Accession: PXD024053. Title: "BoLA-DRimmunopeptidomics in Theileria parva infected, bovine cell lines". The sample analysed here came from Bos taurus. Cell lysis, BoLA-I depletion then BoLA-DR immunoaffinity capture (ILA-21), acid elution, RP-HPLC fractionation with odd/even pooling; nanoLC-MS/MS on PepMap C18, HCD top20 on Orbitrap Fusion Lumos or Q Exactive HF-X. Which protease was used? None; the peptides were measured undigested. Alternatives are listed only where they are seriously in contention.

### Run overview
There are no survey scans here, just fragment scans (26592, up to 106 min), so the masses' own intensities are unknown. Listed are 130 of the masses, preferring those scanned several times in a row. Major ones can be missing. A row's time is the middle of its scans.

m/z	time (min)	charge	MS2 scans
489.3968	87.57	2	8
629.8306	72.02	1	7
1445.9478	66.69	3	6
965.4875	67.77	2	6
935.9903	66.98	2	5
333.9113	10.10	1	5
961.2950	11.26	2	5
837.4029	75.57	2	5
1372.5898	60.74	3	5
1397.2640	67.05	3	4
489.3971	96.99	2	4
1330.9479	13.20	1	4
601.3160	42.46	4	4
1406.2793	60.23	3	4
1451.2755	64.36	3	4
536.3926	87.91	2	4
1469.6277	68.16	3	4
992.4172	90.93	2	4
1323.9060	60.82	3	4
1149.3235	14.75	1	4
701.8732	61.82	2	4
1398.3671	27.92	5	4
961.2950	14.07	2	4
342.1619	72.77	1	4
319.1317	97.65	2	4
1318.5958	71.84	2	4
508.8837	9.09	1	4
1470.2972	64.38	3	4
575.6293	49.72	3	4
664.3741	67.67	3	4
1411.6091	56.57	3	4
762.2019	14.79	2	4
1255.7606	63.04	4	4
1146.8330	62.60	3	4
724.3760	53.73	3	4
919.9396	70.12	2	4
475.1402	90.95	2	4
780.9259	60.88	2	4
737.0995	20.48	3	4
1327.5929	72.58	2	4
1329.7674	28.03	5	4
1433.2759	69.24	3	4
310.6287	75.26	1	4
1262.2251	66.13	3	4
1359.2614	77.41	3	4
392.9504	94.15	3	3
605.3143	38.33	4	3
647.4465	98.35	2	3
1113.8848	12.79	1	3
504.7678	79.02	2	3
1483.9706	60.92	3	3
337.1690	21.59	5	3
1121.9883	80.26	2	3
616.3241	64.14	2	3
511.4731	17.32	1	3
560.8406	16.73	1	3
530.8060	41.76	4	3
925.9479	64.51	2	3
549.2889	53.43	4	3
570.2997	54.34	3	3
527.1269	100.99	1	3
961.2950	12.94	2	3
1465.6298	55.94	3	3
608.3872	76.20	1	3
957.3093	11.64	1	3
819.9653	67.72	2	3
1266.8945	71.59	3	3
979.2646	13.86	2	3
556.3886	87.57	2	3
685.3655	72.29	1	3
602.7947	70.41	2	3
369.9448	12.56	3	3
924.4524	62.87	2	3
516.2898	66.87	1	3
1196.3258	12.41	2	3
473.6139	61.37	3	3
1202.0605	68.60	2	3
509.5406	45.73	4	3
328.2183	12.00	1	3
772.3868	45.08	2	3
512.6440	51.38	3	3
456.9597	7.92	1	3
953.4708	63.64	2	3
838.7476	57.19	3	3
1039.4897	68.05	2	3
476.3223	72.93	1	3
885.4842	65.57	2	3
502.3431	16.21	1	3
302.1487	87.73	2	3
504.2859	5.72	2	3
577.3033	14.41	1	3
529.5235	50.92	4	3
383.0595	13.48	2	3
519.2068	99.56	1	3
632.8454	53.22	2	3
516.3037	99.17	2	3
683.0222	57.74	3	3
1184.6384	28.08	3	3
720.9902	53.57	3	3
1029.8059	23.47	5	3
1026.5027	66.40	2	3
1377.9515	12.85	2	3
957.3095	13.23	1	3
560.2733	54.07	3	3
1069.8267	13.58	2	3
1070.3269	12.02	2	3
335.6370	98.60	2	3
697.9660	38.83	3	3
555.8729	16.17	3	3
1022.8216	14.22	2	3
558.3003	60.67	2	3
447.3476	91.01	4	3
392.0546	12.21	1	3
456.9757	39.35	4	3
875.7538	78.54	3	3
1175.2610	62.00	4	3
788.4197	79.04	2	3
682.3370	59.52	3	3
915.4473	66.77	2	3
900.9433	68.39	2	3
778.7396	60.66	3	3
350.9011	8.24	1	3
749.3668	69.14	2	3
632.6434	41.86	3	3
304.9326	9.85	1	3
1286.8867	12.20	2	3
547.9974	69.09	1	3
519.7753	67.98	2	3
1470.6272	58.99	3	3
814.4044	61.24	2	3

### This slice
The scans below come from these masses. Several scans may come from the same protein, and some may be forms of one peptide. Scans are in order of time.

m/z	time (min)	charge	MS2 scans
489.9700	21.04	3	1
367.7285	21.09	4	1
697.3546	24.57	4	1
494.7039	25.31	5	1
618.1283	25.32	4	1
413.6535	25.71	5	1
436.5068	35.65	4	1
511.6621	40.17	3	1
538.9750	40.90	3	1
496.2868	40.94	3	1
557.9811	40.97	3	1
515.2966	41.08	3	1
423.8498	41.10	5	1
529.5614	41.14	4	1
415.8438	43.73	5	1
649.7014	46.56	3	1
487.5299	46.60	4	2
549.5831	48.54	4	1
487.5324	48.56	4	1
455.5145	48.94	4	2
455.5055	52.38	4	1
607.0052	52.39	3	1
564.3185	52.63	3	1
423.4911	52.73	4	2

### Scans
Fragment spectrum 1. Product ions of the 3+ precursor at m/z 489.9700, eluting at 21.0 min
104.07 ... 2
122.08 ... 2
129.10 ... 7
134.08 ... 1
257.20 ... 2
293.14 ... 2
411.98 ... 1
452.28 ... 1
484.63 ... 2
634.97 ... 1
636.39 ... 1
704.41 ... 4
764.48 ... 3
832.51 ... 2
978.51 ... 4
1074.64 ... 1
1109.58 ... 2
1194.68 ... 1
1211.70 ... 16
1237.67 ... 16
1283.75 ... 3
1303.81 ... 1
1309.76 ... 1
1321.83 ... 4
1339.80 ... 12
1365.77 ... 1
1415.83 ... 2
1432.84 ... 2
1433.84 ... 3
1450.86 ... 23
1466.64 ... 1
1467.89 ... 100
Interpreted peaks: [(704.41, "y6"), (832.51, "y7"), (1074.64, "y9"), (1211.70, "y10"), (1339.80, "y11"), (257.20, "b2"), (129.10, "b2(2+)"), (636.39, "b5"), (764.48, "b6"), (1321.83, "b11"), (1194.68, "y10-NH3"), (1303.81, "b11-H2O"), (1467.89, "precursor")]
Putative peptide: KKHNKKGLKKMQ (0.99)
Source protein: Large ribosomal subunit protein eL29 (RPL29, Q58DW3)

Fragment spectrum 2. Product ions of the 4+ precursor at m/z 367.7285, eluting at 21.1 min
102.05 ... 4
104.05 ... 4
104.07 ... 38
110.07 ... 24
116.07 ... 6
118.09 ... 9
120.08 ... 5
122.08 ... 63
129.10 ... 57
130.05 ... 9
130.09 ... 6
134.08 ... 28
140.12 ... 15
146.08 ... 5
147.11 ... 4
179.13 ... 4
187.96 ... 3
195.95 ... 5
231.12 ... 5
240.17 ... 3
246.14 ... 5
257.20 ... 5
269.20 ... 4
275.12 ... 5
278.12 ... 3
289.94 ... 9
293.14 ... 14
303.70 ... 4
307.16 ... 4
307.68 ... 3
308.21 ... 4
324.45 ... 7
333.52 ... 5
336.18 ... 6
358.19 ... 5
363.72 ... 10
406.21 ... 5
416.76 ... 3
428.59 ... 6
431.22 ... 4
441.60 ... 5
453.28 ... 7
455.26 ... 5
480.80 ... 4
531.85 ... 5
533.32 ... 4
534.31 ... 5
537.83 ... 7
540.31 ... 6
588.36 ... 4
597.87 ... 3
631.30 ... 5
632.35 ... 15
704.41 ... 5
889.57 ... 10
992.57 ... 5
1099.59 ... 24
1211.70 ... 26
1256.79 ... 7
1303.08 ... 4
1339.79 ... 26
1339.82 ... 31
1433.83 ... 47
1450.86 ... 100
The same neutral mass as scan 1, in a different charge state and at about the same time. Recurring here: scan 1's b2, b2(2+), y6, y10 and y11.
Interpreted peaks: [(278.12, "y2"), (406.21, "y3"), (534.31, "y4"), (704.41, "y6"), (416.76, "y7(2+)"), (480.80, "y8(2+)"), (537.83, "y9(2+)"), (1211.70, "y10"), (1339.79, "y11"), (257.20, "b2"), (129.10, "b2(2+)"), (531.85, "b9(2+)"), (130.05, "y1-NH3"), (240.17, "b2-NH3"), (246.14, "b4-NH3(2+)"), (104.05, "M immonium"), (110.07, "H immonium")]
Putative peptide: KKHNKKGLKKMQ (0.99)
Source protein: Large ribosomal subunit protein eL29 (RPL29, Q58DW3)

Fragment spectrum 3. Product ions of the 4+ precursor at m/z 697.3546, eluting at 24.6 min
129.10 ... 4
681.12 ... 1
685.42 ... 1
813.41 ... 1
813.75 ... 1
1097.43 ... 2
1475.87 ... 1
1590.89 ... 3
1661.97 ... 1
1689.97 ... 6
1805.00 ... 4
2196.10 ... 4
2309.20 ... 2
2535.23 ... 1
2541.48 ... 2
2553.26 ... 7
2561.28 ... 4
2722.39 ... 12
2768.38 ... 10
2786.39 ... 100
Interpreted peaks: [(1097.43, "y9"), (2561.28, "y22"), (1475.87, "b13"), (1590.89, "b14"), (1689.97, "b15"), (1805.00, "b16"), (2196.10, "b19"), (2309.20, "b20"), (813.41, "b21(3+)"), (2553.26, "b22"), (2535.23, "b22-H2O"), (1661.97, "a15"), (2786.39, "precursor")]
Putative peptide: PQPRSKKKTKAPQDVDM(ox)EDLEDKS (0.90)
Source protein: Chromosome 29 C11orf98 homolog (MGC134282, Q2TBU1)

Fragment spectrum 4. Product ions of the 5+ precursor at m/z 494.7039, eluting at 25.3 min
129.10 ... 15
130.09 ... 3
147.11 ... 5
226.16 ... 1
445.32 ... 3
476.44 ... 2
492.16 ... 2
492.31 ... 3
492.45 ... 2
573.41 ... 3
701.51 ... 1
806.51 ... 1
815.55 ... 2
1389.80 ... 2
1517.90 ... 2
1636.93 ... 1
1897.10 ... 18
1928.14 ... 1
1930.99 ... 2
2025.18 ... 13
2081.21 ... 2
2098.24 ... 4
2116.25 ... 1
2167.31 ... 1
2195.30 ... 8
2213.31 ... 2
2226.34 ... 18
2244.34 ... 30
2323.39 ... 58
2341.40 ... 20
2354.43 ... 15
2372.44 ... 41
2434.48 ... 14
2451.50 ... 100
Interpreted peaks: [(147.11, "y1"), (445.32, "y4"), (573.41, "y5"), (701.51, "y6"), (815.55, "y7"), (2244.34, "y18"), (2372.44, "y19"), (226.16, "b2"), (1389.80, "b11"), (1517.90, "b12"), (1897.10, "b15"), (2025.18, "b16"), (2195.30, "b18"), (2323.39, "b19"), (129.10, "y1-H2O"), (130.09, "y1-NH3"), (2167.31, "a18")]
Putative peptide: PKFLRNMRFAKKHNKKGLKK (0.99)
Source protein: Large ribosomal subunit protein eL29 (RPL29, Q58DW3)

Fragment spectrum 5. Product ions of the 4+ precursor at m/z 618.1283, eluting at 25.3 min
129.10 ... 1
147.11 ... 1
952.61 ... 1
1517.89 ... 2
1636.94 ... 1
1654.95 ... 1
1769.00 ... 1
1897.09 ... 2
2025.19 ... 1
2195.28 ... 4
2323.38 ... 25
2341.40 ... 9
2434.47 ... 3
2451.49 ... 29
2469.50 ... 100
The same neutral mass as scan 4, in a different charge state and at about the same time. The peaks in common include that scan's b12, b15, b16, b18, b19 and y1.
Interpreted peaks: [(147.11, "y1"), (952.61, "y8"), (1517.89, "b12"), (1654.95, "b13"), (1769.00, "b14"), (1897.09, "b15"), (2025.19, "b16"), (2195.28, "b18"), (2323.38, "b19"), (129.10, "y1-H2O"), (1636.94, "b13-H2O"), (2469.50, "precursor")]
Putative peptide: PKFLRNMRFAKKHNKKGLKK (0.90)
Source protein: Large ribosomal subunit protein eL29 (RPL29, Q58DW3)

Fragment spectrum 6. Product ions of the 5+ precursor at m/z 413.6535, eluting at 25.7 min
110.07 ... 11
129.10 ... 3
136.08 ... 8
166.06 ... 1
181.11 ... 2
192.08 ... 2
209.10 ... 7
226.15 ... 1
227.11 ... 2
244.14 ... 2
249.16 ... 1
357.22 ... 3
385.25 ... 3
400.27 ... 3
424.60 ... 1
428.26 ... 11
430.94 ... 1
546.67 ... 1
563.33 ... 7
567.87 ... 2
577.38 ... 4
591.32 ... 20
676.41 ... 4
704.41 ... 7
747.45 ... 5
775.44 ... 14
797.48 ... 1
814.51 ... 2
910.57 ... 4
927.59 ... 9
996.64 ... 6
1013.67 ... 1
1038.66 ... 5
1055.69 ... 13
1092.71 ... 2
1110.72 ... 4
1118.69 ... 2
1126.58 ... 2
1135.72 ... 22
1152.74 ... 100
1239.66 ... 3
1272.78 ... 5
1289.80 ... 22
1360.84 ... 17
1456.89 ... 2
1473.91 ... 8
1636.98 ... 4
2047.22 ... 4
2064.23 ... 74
Interpreted peaks: [(814.51, "y7"), (927.59, "y8"), (1055.69, "y9"), (1152.74, "y10"), (1289.80, "y11"), (1360.84, "y12"), (1473.91, "y13"), (1636.98, "y14"), (244.14, "b2"), (357.22, "b3"), (428.26, "b4"), (591.32, "b5"), (704.41, "b6"), (775.44, "b7"), (797.48, "y7-NH3"), (910.57, "y8-NH3"), (1038.66, "y9-NH3"), (1135.72, "y10-NH3"), (1272.78, "y11-NH3"), (1456.89, "y13-NH3"), (227.11, "b2-NH3"), (400.27, "a4"), (563.33, "a5"), (676.41, "a6"), (747.45, "a7"), (2064.23, "precursor"), (181.11, "internal AH-CO"), (209.10, "internal AH"), (226.15, "internal PK"), (110.07, "H immonium"), (136.08, "Y immonium")]
Putative peptide: SRLAYIAHPKLGKRARAR (0.99)
Source protein: Large ribosomal subunit protein eL29 (RPL29, Q58DW3)

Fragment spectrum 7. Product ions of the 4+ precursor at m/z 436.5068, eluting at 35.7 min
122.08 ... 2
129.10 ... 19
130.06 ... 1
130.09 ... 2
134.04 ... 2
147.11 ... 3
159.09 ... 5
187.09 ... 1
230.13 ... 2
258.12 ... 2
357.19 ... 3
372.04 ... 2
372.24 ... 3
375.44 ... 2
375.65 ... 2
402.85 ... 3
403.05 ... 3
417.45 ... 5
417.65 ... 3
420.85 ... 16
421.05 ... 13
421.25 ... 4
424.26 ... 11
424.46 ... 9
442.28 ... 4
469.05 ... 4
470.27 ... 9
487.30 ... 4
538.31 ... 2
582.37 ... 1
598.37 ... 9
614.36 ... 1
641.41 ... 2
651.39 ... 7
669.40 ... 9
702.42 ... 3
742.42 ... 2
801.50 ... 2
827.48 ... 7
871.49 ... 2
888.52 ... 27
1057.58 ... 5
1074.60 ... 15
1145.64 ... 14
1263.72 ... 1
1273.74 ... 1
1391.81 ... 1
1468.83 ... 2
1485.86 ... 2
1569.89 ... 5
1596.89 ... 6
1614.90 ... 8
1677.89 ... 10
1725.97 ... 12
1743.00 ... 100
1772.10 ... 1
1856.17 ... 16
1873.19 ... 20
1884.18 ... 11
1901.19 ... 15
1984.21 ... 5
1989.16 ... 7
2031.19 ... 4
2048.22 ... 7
Interpreted peaks: [(147.11, "y1"), (702.42, "y6"), (801.50, "y7"), (888.52, "y8"), (1074.60, "y9"), (1145.64, "y10"), (1273.74, "y11"), (357.19, "b3"), (470.27, "b4"), (598.37, "b5"), (669.40, "b6"), (1468.83, "b13"), (1596.89, "b14"), (129.10, "y1-H2O"), (130.09, "y1-NH3"), (614.36, "y5-NH3"), (871.49, "y8-NH3"), (1057.58, "y9-NH3"), (651.39, "b6-H2O"), (442.28, "a4"), (641.41, "a6"), (1743.00, "precursor"), (159.09, "W immonium")]
Putative peptide: ERALKAWSVARLSQK (0.99)
Source protein: Albumin (ALB, P02769)

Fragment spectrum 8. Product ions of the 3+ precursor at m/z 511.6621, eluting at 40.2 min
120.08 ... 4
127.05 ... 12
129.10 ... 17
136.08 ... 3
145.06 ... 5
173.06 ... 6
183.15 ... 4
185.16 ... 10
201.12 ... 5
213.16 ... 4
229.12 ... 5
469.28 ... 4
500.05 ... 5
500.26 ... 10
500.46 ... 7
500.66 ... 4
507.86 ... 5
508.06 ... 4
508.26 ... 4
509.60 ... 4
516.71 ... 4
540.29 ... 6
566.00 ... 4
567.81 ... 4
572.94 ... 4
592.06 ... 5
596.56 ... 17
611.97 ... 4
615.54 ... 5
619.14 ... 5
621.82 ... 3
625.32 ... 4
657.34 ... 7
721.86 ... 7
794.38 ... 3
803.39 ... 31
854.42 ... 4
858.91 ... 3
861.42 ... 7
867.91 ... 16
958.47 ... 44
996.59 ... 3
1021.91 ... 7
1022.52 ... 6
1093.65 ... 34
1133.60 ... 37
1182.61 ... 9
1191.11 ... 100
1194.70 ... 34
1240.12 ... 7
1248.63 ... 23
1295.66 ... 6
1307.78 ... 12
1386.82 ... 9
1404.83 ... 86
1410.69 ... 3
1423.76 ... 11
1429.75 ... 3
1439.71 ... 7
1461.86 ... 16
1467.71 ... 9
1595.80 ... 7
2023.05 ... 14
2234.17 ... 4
Interpreted peaks: none made
Putative peptide: no peptide assigned

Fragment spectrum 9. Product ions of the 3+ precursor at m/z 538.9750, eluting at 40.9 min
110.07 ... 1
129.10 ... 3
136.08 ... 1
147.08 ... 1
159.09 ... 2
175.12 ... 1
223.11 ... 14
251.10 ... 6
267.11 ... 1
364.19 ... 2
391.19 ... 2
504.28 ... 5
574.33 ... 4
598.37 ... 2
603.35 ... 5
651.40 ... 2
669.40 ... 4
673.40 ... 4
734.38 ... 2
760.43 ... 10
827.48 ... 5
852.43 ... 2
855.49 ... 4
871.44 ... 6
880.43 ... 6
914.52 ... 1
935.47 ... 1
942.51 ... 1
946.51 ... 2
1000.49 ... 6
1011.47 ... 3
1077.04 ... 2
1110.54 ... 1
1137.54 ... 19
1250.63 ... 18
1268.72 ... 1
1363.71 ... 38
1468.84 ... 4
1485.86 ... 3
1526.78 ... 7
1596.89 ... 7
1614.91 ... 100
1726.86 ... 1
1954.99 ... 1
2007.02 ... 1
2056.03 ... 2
Compared with scan 7, this peptide measures about 128.09 Da lighter. The peaks in common include that scan's b5, b6 and b13. Shifted by that mass: scan 7's y6 to 574.33 (y5 here), y7 to 673.40 (y6 here), y8 to 760.43 (y7 here), y9 to 946.51 (y8 here).
Interpreted peaks: [(147.08, "y1"), (574.33, "y5"), (673.40, "y6"), (760.43, "y7"), (946.51, "y8"), (1485.86, "y13"), (598.37, "b5"), (669.40, "b6"), (855.49, "b7"), (942.51, "b8"), (1268.72, "b11"), (1468.84, "b13"), (651.40, "b6-H2O"), (914.52, "a8"), (1614.91, "precursor"), (159.09, "W immonium")]
Putative peptide: ERALKAWSVARLSQ (0.90)
Source protein: Albumin (ALB, P02769)
Probably mixed in: SYLIHEHMVITDR (3+), giving y1 175.12, b2 251.10, b3 364.19, y3 391.19, y4 504.28, y5 603.35, y6 734.38, y7 871.44, b7 880.43, y8 1000.49, b8 1011.47, b9 1110.54, y9 1137.54, y10 1250.63, y11 1363.71, y12 1526.78

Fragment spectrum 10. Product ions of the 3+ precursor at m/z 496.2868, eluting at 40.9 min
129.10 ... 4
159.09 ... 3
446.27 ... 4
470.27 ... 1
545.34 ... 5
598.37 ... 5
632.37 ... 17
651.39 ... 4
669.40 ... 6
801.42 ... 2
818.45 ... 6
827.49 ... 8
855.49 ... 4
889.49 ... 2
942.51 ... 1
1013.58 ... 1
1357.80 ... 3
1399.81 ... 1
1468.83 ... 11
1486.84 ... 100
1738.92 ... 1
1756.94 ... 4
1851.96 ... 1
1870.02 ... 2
Against scan 9, this peptide measures about 128.06 Da lighter. Shared peaks include scan 9's b5, b6, b7 and b8. Shifted by that mass: that scan's y5 to 446.27 (y4 here), y6 to 545.34 (y5 here), y7 to 632.37 (y6 here), y8 to 818.45 (y7 here), y13 to 1357.80 (y12 here).
Interpreted peaks: [(446.27, "y4"), (545.34, "y5"), (632.37, "y6"), (818.45, "y7"), (889.49, "y8"), (1357.80, "y12"), (470.27, "b4"), (598.37, "b5"), (669.40, "b6"), (855.49, "b7"), (942.51, "b8"), (801.42, "y7-NH3"), (651.39, "b6-H2O"), (827.49, "a7"), (1486.84, "precursor"), (159.09, "W immonium")]
Putative peptide: ERALKAWSVARLS (0.99)
Source protein: Albumin (ALB, P02769)

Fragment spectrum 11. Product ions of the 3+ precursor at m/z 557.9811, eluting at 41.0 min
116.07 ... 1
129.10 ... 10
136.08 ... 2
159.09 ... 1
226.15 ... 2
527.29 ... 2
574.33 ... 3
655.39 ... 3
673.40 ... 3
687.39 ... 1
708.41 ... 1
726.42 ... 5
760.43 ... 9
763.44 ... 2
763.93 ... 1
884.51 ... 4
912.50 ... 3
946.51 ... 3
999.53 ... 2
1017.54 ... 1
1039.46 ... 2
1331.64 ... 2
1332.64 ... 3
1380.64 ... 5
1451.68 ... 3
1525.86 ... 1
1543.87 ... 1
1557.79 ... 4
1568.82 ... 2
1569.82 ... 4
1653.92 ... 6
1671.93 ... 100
Against scan 9, the neutral mass is about 57.02 Da heavier. Shared peaks include scan 9's y5, y6, y7 and y8. Moved by the same mass: that scan's b5 to 655.39 (b6 here), b6 to 726.42 (b7 here), b7 to 912.50 (b8 here), b8 to 999.53 (b9 here), b13 to 1525.86 (b14 here).
Interpreted peaks: [(574.33, "y5"), (673.40, "y6"), (760.43, "y7"), (946.51, "y8"), (1017.54, "y9"), (527.29, "b5"), (655.39, "b6"), (726.42, "b7"), (912.50, "b8"), (999.53, "b9"), (1525.86, "b14"), (708.41, "b7-H2O"), (884.51, "a8"), (1671.93, "precursor"), (159.09, "W immonium")]
Putative peptide: GERALKAWSVARLSQ (0.99)
Source protein: Albumin (ALB, P02769)

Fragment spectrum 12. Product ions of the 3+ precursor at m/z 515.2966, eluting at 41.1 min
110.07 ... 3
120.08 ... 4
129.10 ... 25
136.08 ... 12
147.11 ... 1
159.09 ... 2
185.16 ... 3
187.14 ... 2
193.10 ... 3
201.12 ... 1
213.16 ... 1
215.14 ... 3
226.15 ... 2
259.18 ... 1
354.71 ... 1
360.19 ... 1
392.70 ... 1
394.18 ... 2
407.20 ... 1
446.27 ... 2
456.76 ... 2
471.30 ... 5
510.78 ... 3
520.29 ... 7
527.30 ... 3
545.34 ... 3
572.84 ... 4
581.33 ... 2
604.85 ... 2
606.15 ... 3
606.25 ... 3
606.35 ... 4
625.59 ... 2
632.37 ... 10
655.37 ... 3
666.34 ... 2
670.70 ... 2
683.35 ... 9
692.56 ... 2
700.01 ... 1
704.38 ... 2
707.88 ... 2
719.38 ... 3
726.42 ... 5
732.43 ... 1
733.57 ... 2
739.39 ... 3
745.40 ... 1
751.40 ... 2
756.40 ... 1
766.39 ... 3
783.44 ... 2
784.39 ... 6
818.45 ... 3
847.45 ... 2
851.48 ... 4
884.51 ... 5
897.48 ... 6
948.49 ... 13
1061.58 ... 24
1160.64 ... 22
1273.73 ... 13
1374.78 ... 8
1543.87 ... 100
Compared with scan 10, the neutral mass is about 57.03 Da heavier. Shared peaks include that scan's y4, y5, y6 and y7. Moved by the same mass: scan 10's b4 to 527.30 (b5 here), b6 to 726.42 (b7 here).
Interpreted peaks: [(446.27, "y4"), (545.34, "y5"), (632.37, "y6"), (818.45, "y7"), (527.30, "b5"), (726.42, "b7"), (456.76, "b8(2+)"), (201.12, "y2-H2O"), (354.71, "b7-H2O(2+)"), (1543.87, "precursor"), (159.09, "W immonium")]
Putative peptide: GERALKAWSVARLS (0.90)
Source protein: Albumin (ALB, P02769)

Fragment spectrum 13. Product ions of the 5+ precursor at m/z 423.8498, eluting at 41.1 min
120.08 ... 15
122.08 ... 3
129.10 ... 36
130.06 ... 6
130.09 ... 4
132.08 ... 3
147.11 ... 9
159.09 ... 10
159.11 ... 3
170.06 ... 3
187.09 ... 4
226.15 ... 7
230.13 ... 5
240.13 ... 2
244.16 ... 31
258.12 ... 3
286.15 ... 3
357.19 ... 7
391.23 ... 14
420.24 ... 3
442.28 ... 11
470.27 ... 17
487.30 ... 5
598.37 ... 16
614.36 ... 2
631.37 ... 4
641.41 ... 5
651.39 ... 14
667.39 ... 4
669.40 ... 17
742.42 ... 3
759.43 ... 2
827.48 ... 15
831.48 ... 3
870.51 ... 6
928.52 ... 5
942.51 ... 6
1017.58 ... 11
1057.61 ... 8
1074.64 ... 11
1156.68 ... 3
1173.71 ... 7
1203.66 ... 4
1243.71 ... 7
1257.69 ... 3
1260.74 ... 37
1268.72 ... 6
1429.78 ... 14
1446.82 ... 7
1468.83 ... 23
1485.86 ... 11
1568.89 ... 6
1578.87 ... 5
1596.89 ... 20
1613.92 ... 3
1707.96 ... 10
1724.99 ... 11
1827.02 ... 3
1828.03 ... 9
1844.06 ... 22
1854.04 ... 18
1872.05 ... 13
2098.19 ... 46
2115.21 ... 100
Compared with scan 7, this peptide measures about 372.21 Da heavier. Shared peaks include that scan's b3, b4, b5, b6, b13, b14 and y1. Moved by the same mass: scan 7's y6 to 1074.64 (y9 here), y7 to 1173.71 (y10 here), y8 to 1260.74 (y11 here), y9 to 1446.82 (y12 here).
Interpreted peaks: [(147.11, "y1"), (244.16, "y2"), (391.23, "y3"), (1074.64, "y9"), (1173.71, "y10"), (1260.74, "y11"), (1446.82, "y12"), (759.43, "y13(2+)"), (286.15, "b2"), (357.19, "b3"), (470.27, "b4"), (598.37, "b5"), (669.40, "b6"), (942.51, "b8"), (1268.72, "b11"), (1468.83, "b13"), (1596.89, "b14"), (1724.99, "b15"), (1872.05, "b16"), (129.10, "y1-H2O"), (130.09, "y1-NH3"), (226.15, "y2-H2O"), (1057.61, "y9-NH3"), (1156.68, "y10-NH3"), (1243.71, "y11-NH3"), (1429.78, "y12-NH3"), (651.39, "b6-H2O"), (1578.87, "b14-H2O"), (1707.96, "b15-NH3"), (1854.04, "b16-H2O"), (442.28, "a4"), (641.41, "a6"), (1568.89, "a14"), (1844.06, "a16"), (420.24, "precursor-H2O(5+)"), (2115.21, "precursor"), (230.13, "internal AW-CO"), (258.12, "internal AW"), (120.08, "F immonium"), (159.09, "W immonium")]
Putative peptide: ERALKAWSVARLSQKFPK (0.98)
Source protein: Albumin (ALB, P02769)

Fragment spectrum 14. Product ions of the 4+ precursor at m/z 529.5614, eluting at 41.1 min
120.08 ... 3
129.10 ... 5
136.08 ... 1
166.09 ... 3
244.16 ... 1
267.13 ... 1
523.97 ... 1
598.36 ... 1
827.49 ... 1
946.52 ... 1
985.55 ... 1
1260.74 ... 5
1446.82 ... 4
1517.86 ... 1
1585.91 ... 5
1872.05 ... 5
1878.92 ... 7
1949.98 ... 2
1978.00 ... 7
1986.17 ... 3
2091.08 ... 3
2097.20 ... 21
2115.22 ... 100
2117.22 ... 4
The same neutral mass as scan 13, in a different charge state and at about the same time. The peaks in common include scan 13's b5, b16, y2, y11 and y12.
Interpreted peaks: [(244.16, "y2"), (1260.74, "y11"), (1446.82, "y12"), (1517.86, "y13"), (1986.17, "y17"), (598.36, "b5"), (1872.05, "b16"), (129.10, "y1-H2O"), (2115.22, "precursor"), (120.08, "F immonium")]
Putative peptide: ERALKAWSVARLSQKFPK (0.90)
Source protein: Albumin (ALB, P02769)

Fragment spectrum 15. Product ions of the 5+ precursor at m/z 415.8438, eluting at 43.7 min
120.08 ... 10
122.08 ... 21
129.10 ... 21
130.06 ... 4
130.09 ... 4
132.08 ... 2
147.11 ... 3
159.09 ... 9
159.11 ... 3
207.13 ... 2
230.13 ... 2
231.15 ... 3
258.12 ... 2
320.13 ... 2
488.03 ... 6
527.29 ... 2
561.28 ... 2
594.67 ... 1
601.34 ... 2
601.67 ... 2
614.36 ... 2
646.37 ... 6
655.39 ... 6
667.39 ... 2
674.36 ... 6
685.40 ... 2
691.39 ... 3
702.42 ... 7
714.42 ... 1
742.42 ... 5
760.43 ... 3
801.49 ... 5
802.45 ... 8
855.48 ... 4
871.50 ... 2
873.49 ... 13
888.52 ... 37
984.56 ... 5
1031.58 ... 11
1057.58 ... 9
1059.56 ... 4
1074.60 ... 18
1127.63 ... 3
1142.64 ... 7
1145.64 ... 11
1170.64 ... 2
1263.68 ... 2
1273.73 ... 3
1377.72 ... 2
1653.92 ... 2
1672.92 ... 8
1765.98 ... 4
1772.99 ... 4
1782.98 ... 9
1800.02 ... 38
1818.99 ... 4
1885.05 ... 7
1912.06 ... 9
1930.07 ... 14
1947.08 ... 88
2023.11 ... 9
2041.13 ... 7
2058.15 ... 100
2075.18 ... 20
Against scan 7, this peptide measures about 332.18 Da heavier. The peaks in common include that scan's y1, y6, y7, y8, y9, y10 and y11. Shifted by that mass: that scan's b4 to 802.45 (b7 here).
Interpreted peaks: [(147.11, "y1"), (702.42, "y6"), (801.49, "y7"), (888.52, "y8"), (1074.60, "y9"), (1145.64, "y10"), (1273.73, "y11"), (1800.02, "y16"), (1947.08, "y17"), (802.45, "b7"), (129.10, "y1-H2O"), (130.09, "y1-NH3"), (614.36, "y5-NH3"), (685.40, "y6-NH3"), (871.50, "y8-NH3"), (1057.58, "y9-NH3"), (1127.63, "y10-H2O"), (1930.07, "y17-NH3"), (984.56, "b9-NH3"), (1170.64, "b10-NH3"), (1912.06, "b17-NH3"), (2075.18, "precursor"), (230.13, "internal AW-CO"), (258.12, "internal AW"), (120.08, "F immonium"), (159.09, "W immonium")]
Putative peptide: KFGERALKAWSVARLSQK (0.99)
Source protein: Albumin (ALB, P02769)

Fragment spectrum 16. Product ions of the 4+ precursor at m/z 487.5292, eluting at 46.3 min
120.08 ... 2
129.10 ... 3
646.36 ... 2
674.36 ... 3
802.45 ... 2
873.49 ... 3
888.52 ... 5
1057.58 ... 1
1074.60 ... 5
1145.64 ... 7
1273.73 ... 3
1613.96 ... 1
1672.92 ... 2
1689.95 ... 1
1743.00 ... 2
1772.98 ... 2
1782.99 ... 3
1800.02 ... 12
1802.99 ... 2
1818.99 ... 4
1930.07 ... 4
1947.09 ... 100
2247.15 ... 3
Compared with scan 15, the neutral mass is about 128.09 Da lighter. Recurring here: that scan's y8, y9, y10, y11 and y16. Shifted by that mass: scan 15's b7 to 674.36 (b6 here).
Interpreted peaks: [(888.52, "y8"), (1074.60, "y9"), (1145.64, "y10"), (1273.73, "y11"), (1613.96, "y14"), (1743.00, "y15"), (1800.02, "y16"), (674.36, "b6"), (802.45, "b7"), (873.49, "b8"), (1672.92, "b15"), (129.10, "y1-H2O"), (1057.58, "y9-NH3"), (1782.99, "b16-H2O"), (646.36, "a6"), (1947.09, "precursor"), (120.08, "F immonium")]
Putative peptide: FGERALKAWSVARLSQK (0.99)
Source protein: Albumin (ALB, P02769)

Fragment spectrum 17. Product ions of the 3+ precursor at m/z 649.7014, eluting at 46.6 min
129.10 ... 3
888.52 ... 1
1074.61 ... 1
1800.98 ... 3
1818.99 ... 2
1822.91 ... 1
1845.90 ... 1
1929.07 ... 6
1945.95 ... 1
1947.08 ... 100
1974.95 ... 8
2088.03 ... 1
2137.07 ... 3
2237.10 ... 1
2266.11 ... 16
Compared with scan 7, the neutral mass is about 204.08 Da heavier. Recurring here: scan 7's y8 and y9. Moved by the same mass: scan 7's b14 to 1800.98 (b16 here).
Interpreted peaks: [(888.52, "y8"), (1074.61, "y9"), (1800.98, "b16"), (129.10, "y1-H2O"), (1947.08, "precursor")]
Putative peptide: FGERALKAWSVARLSQK (0.60)
Source protein: Albumin (ALB, P02769), if the peptide is right

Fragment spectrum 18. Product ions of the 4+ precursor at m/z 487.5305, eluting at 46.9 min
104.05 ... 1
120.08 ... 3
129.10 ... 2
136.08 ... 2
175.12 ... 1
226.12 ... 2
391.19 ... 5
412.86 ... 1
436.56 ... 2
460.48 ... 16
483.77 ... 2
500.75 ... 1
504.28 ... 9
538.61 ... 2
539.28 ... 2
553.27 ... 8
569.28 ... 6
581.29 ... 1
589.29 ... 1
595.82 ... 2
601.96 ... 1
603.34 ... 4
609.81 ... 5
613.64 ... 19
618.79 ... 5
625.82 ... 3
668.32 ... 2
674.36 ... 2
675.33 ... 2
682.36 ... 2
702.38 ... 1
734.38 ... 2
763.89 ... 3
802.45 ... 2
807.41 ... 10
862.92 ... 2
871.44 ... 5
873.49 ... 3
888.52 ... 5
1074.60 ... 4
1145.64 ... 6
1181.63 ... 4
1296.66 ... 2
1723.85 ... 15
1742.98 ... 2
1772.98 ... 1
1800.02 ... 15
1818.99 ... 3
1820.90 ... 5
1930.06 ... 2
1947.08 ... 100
The same precursor as scan 16. The peaks in common include scan 16's b6, b7, b8, y8, y9, y10, y15 and y16.
Interpreted peaks: [(888.52, "y8"), (1074.60, "y9"), (1145.64, "y10"), (1742.98, "y15"), (1800.02, "y16"), (674.36, "b6"), (802.45, "b7"), (873.49, "b8"), (129.10, "y1-H2O"), (1947.08, "precursor"), (120.08, "F immonium")]
Putative peptide: FGERALKAWSVARLSQK (0.90)
Source protein: Albumin (ALB, P02769)

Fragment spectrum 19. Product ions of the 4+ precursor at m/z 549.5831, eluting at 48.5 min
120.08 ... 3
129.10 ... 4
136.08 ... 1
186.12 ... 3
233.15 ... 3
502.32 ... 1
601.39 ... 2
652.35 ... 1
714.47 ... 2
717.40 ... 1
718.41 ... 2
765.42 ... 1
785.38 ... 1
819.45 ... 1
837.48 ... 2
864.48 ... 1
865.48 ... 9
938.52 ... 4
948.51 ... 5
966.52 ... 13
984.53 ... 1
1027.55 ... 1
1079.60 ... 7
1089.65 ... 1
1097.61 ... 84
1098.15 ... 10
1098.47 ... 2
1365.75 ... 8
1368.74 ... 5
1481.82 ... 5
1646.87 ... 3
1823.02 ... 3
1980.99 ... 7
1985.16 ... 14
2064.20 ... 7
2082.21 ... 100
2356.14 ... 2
Interpreted peaks: [(502.32, "y4"), (601.39, "y5"), (714.47, "y6"), (1985.16, "y17"), (2082.21, "y18"), (1481.82, "b13"), (1823.02, "b16"), (129.10, "y1-H2O"), (2064.20, "y18-H2O"), (1098.15, "precursor(2+)")]
Putative peptide: LPDTEKQIKKQTALVELLK (0.90)
Source protein: Albumin (ALB, P02769)
Probably mixed in: NVDGKDEAPQLYVLYEKGR (4+), giving y6 765.42, y8 1027.55, y11 1365.75, y17 1980.99

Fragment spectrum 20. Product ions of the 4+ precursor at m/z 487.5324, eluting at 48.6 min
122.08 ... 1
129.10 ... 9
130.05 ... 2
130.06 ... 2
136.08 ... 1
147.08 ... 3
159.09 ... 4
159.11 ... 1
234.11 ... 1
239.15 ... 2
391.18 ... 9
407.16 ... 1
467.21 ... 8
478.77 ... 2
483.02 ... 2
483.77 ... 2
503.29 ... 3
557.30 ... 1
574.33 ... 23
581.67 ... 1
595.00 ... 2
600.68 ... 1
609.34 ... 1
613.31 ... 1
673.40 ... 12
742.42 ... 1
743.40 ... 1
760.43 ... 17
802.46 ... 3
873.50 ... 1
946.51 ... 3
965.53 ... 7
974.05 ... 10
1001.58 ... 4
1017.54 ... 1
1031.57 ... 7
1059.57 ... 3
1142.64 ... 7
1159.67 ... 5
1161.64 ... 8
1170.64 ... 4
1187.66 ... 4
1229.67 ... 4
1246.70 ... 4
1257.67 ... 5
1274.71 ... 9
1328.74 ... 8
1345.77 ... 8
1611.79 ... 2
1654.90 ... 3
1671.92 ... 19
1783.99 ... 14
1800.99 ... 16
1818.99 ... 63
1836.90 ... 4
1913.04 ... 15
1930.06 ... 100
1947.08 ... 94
Relative to scan 15, this peptide measures about 128.08 Da lighter. Shared peaks include that scan's b7. Moved by the same mass: that scan's y6 to 574.33 (y5 here), y7 to 673.40 (y6 here), y8 to 760.43 (y7 here), y9 to 946.51 (y8 here), y10 to 1017.54 (y9 here).
Interpreted peaks: [(147.08, "y1"), (234.11, "y2"), (503.29, "y4"), (574.33, "y5"), (673.40, "y6"), (760.43, "y7"), (946.51, "y8"), (1017.54, "y9"), (1671.92, "y15"), (1818.99, "y16"), (802.46, "b7"), (1001.58, "b9"), (1187.66, "b10"), (1274.71, "b11"), (130.05, "y1-NH3"), (557.30, "y5-NH3"), (742.42, "y7-H2O"), (743.40, "y7-NH3"), (1654.90, "y15-NH3"), (1170.64, "b10-NH3"), (1257.67, "b11-NH3"), (1783.99, "b16-NH3"), (1159.67, "a10"), (1246.70, "a11"), (483.02, "precursor-H2O(4+)"), (974.05, "precursor(2+)"), (1947.08, "precursor"), (159.09, "W immonium")]
Putative peptide: KFGERALKAWSVARLSQ (0.90)
Source protein: Albumin (ALB, P02769)

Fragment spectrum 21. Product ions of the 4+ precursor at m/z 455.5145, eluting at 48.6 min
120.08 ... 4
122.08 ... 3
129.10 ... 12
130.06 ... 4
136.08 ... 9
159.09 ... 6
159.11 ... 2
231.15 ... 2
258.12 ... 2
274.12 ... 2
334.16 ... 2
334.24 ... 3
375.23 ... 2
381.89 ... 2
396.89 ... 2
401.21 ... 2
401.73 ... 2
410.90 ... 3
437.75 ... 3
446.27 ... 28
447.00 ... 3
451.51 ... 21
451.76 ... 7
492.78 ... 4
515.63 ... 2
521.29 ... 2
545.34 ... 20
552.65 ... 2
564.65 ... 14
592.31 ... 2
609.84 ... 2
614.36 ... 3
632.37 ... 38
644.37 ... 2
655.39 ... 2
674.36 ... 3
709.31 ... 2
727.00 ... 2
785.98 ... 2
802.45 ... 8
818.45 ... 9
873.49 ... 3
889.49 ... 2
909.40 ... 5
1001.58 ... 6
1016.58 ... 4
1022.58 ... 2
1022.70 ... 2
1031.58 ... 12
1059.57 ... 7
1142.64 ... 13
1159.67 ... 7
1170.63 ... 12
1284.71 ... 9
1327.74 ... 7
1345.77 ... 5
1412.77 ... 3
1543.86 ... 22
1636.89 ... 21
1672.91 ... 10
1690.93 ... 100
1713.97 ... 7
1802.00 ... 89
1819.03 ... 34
Compared with scan 20, the neutral mass is about 128.07 Da lighter. The peaks in common include that scan's b7 and b9. Shifted by that mass: scan 20's y6 to 545.34 (y5 here), y7 to 632.37 (y6 here), y8 to 818.45 (y7 here), y9 to 889.49 (y8 here), y15 to 1543.86 (y14 here).
Interpreted peaks: [(375.23, "y3"), (446.27, "y4"), (545.34, "y5"), (632.37, "y6"), (818.45, "y7"), (889.49, "y8"), (1543.86, "y14"), (1690.93, "y15"), (802.45, "b7"), (401.73, "b7(2+)"), (1001.58, "b9"), (614.36, "y6-H2O"), (401.21, "y7-NH3(2+)"), (1672.91, "y15-H2O"), (492.78, "b9-NH3(2+)"), (1170.63, "b10-NH3"), (1819.03, "precursor"), (258.12, "internal AW"), (274.12, "internal WS"), (120.08, "F immonium"), (159.09, "W immonium")]
Putative peptide: KFGERALKAWSVARLS (0.99)
Source protein: Albumin (ALB, P02769)

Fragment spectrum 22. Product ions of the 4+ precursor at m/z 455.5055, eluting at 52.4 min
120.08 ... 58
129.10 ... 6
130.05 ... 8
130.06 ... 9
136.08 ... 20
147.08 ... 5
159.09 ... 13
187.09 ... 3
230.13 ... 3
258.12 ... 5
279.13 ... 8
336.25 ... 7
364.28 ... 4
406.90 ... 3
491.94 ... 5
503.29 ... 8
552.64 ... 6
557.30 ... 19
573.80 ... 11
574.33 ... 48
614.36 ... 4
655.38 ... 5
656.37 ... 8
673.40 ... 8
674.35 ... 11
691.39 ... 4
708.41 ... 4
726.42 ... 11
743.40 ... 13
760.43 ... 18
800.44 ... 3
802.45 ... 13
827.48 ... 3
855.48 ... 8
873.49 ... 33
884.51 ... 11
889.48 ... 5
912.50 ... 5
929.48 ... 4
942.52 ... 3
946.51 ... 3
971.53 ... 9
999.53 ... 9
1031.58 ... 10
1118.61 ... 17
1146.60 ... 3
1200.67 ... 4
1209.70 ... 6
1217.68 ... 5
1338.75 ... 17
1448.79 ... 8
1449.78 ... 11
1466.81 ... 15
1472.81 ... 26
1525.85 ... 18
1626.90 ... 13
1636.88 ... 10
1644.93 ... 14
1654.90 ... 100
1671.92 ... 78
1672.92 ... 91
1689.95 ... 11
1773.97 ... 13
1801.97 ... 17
Relative to scan 16, this peptide measures about 128.09 Da lighter. Recurring here: scan 16's b6, b7, b8 and b15. Moved by the same mass: that scan's y8 to 760.43 (y7 here), y9 to 946.51 (y8 here), y16 to 1671.92 (y15 here).
Interpreted peaks: [(147.08, "y1"), (503.29, "y4"), (574.33, "y5"), (673.40, "y6"), (760.43, "y7"), (946.51, "y8"), (1671.92, "y15"), (674.35, "b6"), (802.45, "b7"), (873.49, "b8"), (1146.60, "b10"), (573.80, "b10(2+)"), (1472.81, "b13"), (1672.92, "b15"), (130.05, "y1-NH3"), (557.30, "y5-NH3"), (655.38, "y6-H2O"), (656.37, "y6-NH3"), (743.40, "y7-NH3"), (929.48, "y8-NH3"), (999.53, "y9-H2O"), (187.09, "b2-H2O"), (855.48, "b8-H2O"), (1654.90, "b15-H2O"), (1118.61, "a10"), (1644.93, "a15"), (230.13, "internal AW-CO"), (258.12, "internal AW"), (120.08, "F immonium"), (159.09, "W immonium")]
Putative peptide: FGERALKAWSVARLSQ (0.99)
Source protein: Albumin (ALB, P02769)

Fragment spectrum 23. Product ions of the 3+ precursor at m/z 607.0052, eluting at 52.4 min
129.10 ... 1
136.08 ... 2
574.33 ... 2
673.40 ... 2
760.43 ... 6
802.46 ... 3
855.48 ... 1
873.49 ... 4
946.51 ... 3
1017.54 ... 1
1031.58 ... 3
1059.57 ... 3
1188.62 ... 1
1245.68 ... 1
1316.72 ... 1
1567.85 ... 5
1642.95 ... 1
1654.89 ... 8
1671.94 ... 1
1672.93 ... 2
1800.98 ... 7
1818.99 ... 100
The same neutral mass as scan 22, at another charge and at about the same time. Recurring here: that scan's b7, b8, b15, y5, y6, y7, y8 and y15.
Interpreted peaks: [(574.33, "y5"), (673.40, "y6"), (760.43, "y7"), (946.51, "y8"), (1017.54, "y9"), (1671.94, "y15"), (802.46, "b7"), (873.49, "b8"), (1059.57, "b9"), (1245.68, "b11"), (1316.72, "b12"), (1672.93, "b15"), (855.48, "b8-H2O"), (1031.58, "a9"), (1818.99, "precursor")]
Putative peptide: FGERALKAWSVARLSQ (0.99)
Source protein: Albumin (ALB, P02769)

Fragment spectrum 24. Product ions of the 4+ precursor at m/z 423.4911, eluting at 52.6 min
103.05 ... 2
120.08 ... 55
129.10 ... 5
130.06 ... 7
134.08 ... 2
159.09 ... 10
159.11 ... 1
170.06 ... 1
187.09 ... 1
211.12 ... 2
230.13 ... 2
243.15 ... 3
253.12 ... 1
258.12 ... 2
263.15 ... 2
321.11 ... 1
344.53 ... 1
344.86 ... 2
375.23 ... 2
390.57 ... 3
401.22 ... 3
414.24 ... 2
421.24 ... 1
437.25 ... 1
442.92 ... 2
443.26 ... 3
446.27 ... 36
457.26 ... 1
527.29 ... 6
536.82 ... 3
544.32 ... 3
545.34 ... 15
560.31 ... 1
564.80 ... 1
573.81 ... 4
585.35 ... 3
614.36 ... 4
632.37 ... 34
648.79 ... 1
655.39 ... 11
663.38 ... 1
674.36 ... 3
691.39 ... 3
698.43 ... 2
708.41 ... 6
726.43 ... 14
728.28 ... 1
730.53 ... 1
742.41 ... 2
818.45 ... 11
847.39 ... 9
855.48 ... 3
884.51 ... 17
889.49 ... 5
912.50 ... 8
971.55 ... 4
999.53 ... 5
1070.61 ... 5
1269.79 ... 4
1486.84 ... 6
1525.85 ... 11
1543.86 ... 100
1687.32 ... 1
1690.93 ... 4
Compared with scan 22, the neutral mass is about 128.06 Da lighter. The peaks in common include that scan's b6 and b10(2+). Moved by the same mass: that scan's y4 to 375.23 (y3 here), y5 to 446.27 (y4 here), y6 to 545.34 (y5 here), y7 to 632.37 (y6 here), y8 to 818.45 (y7 here).
Interpreted peaks: [(375.23, "y3"), (446.27, "y4"), (545.34, "y5"), (632.37, "y6"), (818.45, "y7"), (889.49, "y8"), (1486.84, "y13"), (1543.86, "y14"), (674.36, "b6"), (437.25, "b8(2+)"), (573.81, "b10(2+)"), (614.36, "y6-H2O"), (401.22, "y7-NH3(2+)"), (1525.85, "y14-H2O"), (187.09, "b2-H2O"), (855.48, "b8-H2O"), (564.80, "b10-H2O(2+)"), (1690.93, "precursor"), (230.13, "internal AW-CO"), (258.12, "internal AW"), (414.24, "internal SVAR"), (120.08, "F immonium"), (159.09, "W immonium")]
Putative peptide: FGERALKAWSVARLS (0.99)
Source protein: Albumin (ALB, P02769)

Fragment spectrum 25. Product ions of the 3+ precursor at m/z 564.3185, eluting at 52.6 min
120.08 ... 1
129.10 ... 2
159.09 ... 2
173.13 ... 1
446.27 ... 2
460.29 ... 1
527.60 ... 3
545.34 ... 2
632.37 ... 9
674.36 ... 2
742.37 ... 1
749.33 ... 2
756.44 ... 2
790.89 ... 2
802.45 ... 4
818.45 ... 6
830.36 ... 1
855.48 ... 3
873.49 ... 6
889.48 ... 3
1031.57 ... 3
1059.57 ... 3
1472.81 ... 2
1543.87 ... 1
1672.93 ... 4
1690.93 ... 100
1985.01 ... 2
Same neutral mass as scan 24, in a different charge state and at about the same time. Recurring here: scan 24's b6, y4, y5, y6, y7, y8 and y14.
Interpreted peaks: [(446.27, "y4"), (545.34, "y5"), (632.37, "y6"), (818.45, "y7"), (889.48, "y8"), (1543.87, "y14"), (674.36, "b6"), (802.45, "b7"), (873.49, "b8"), (1059.57, "b9"), (1472.81, "b13"), (855.48, "b8-H2O"), (1031.57, "a9"), (1690.93, "precursor"), (120.08, "F immonium"), (159.09, "W immonium")]
Putative peptide: FGERALKAWSVARLS (0.99)
Source protein: Albumin (ALB, P02769)

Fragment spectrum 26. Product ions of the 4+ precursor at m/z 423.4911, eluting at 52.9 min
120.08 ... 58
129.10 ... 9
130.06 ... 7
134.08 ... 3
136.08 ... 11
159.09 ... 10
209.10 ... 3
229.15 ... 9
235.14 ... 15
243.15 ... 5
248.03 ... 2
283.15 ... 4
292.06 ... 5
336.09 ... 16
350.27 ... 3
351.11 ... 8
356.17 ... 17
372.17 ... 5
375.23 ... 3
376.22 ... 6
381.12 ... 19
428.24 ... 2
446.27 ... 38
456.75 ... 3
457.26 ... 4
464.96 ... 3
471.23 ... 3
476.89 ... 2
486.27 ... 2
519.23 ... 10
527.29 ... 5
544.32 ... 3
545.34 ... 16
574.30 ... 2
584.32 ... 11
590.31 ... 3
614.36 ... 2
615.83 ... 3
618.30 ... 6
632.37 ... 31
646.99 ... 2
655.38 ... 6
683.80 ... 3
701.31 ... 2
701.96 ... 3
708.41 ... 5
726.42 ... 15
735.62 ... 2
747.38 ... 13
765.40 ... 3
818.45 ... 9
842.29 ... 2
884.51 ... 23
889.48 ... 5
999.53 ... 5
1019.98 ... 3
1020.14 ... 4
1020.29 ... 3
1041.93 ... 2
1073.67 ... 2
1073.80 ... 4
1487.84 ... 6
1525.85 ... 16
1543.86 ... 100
The same precursor as scan 24 and at about the same time. Recurring here: scan 24's y3, y4, y5, y6, y7, y8 and y14.
Interpreted peaks: [(375.23, "y3"), (446.27, "y4"), (545.34, "y5"), (632.37, "y6"), (818.45, "y7"), (889.48, "y8"), (1543.86, "y14"), (614.36, "y6-H2O"), (1525.85, "y14-H2O"), (428.24, "b8-H2O(2+)"), (120.08, "F immonium"), (159.09, "W immonium")]
Putative peptide: FGERALKAWSVARLS (0.99)
Source protein: Albumin (ALB, P02769)

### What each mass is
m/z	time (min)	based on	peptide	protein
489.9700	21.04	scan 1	KKHNKKGLKKMQ	RPL29
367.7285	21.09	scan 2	KKHNKKGLKKMQ	RPL29
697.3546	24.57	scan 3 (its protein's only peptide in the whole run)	PQPRSKKKTKAPQDVDM(ox)EDLEDKS	Chromosome 29 C11orf98 homolog (Q2TBU1) (rests on one peptide)
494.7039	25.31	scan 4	PKFLRNMRFAKKHNKKGLKK	RPL29
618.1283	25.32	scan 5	PKFLRNMRFAKKHNKKGLKK	RPL29
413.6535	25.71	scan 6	SRLAYIAHPKLGKRARAR	RPL29
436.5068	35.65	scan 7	ERALKAWSVARLSQK	ALB
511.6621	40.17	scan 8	unassigned	-
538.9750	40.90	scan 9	ERALKAWSVARLSQ	ALB
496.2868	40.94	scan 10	ERALKAWSVARLS	ALB
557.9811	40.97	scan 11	GERALKAWSVARLSQ	ALB
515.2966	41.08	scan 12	GERALKAWSVARLS	ALB
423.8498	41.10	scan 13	ERALKAWSVARLSQKFPK	ALB
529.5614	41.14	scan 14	ERALKAWSVARLSQKFPK	ALB
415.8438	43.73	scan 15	KFGERALKAWSVARLSQK	ALB
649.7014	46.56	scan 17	FGERALKAWSVARLSQK (uncertain)	ALB, if the peptide is right
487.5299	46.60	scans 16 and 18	FGERALKAWSVARLSQK	ALB
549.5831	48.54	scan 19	LPDTEKQIKKQTALVELLK	ALB
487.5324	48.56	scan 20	KFGERALKAWSVARLSQ	ALB
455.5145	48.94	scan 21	KFGERALKAWSVARLS	ALB
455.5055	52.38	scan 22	FGERALKAWSVARLSQ	ALB
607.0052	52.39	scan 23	FGERALKAWSVARLSQ	ALB
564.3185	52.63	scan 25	FGERALKAWSVARLS	ALB
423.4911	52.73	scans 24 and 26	FGERALKAWSVARLS	ALB

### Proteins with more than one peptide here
- Scans 1, 2, 4, 5 and 6: 3 peptides of Large ribosomal subunit protein eL29 (RPL29, Q58DW3). These scans cover residues 37-58 and 94-111 of its 152 residues.
- Scans 7, 9, 10, 11, 12, 13, 14, 15, 16, 18, 19, 20, 21, 22, 23, 24, 25 and 26: 13 peptides of Albumin (ALB, P02769). These scans cover residues 228-248 and 539-557 of its 607 residues. Scan 17 may belong here too.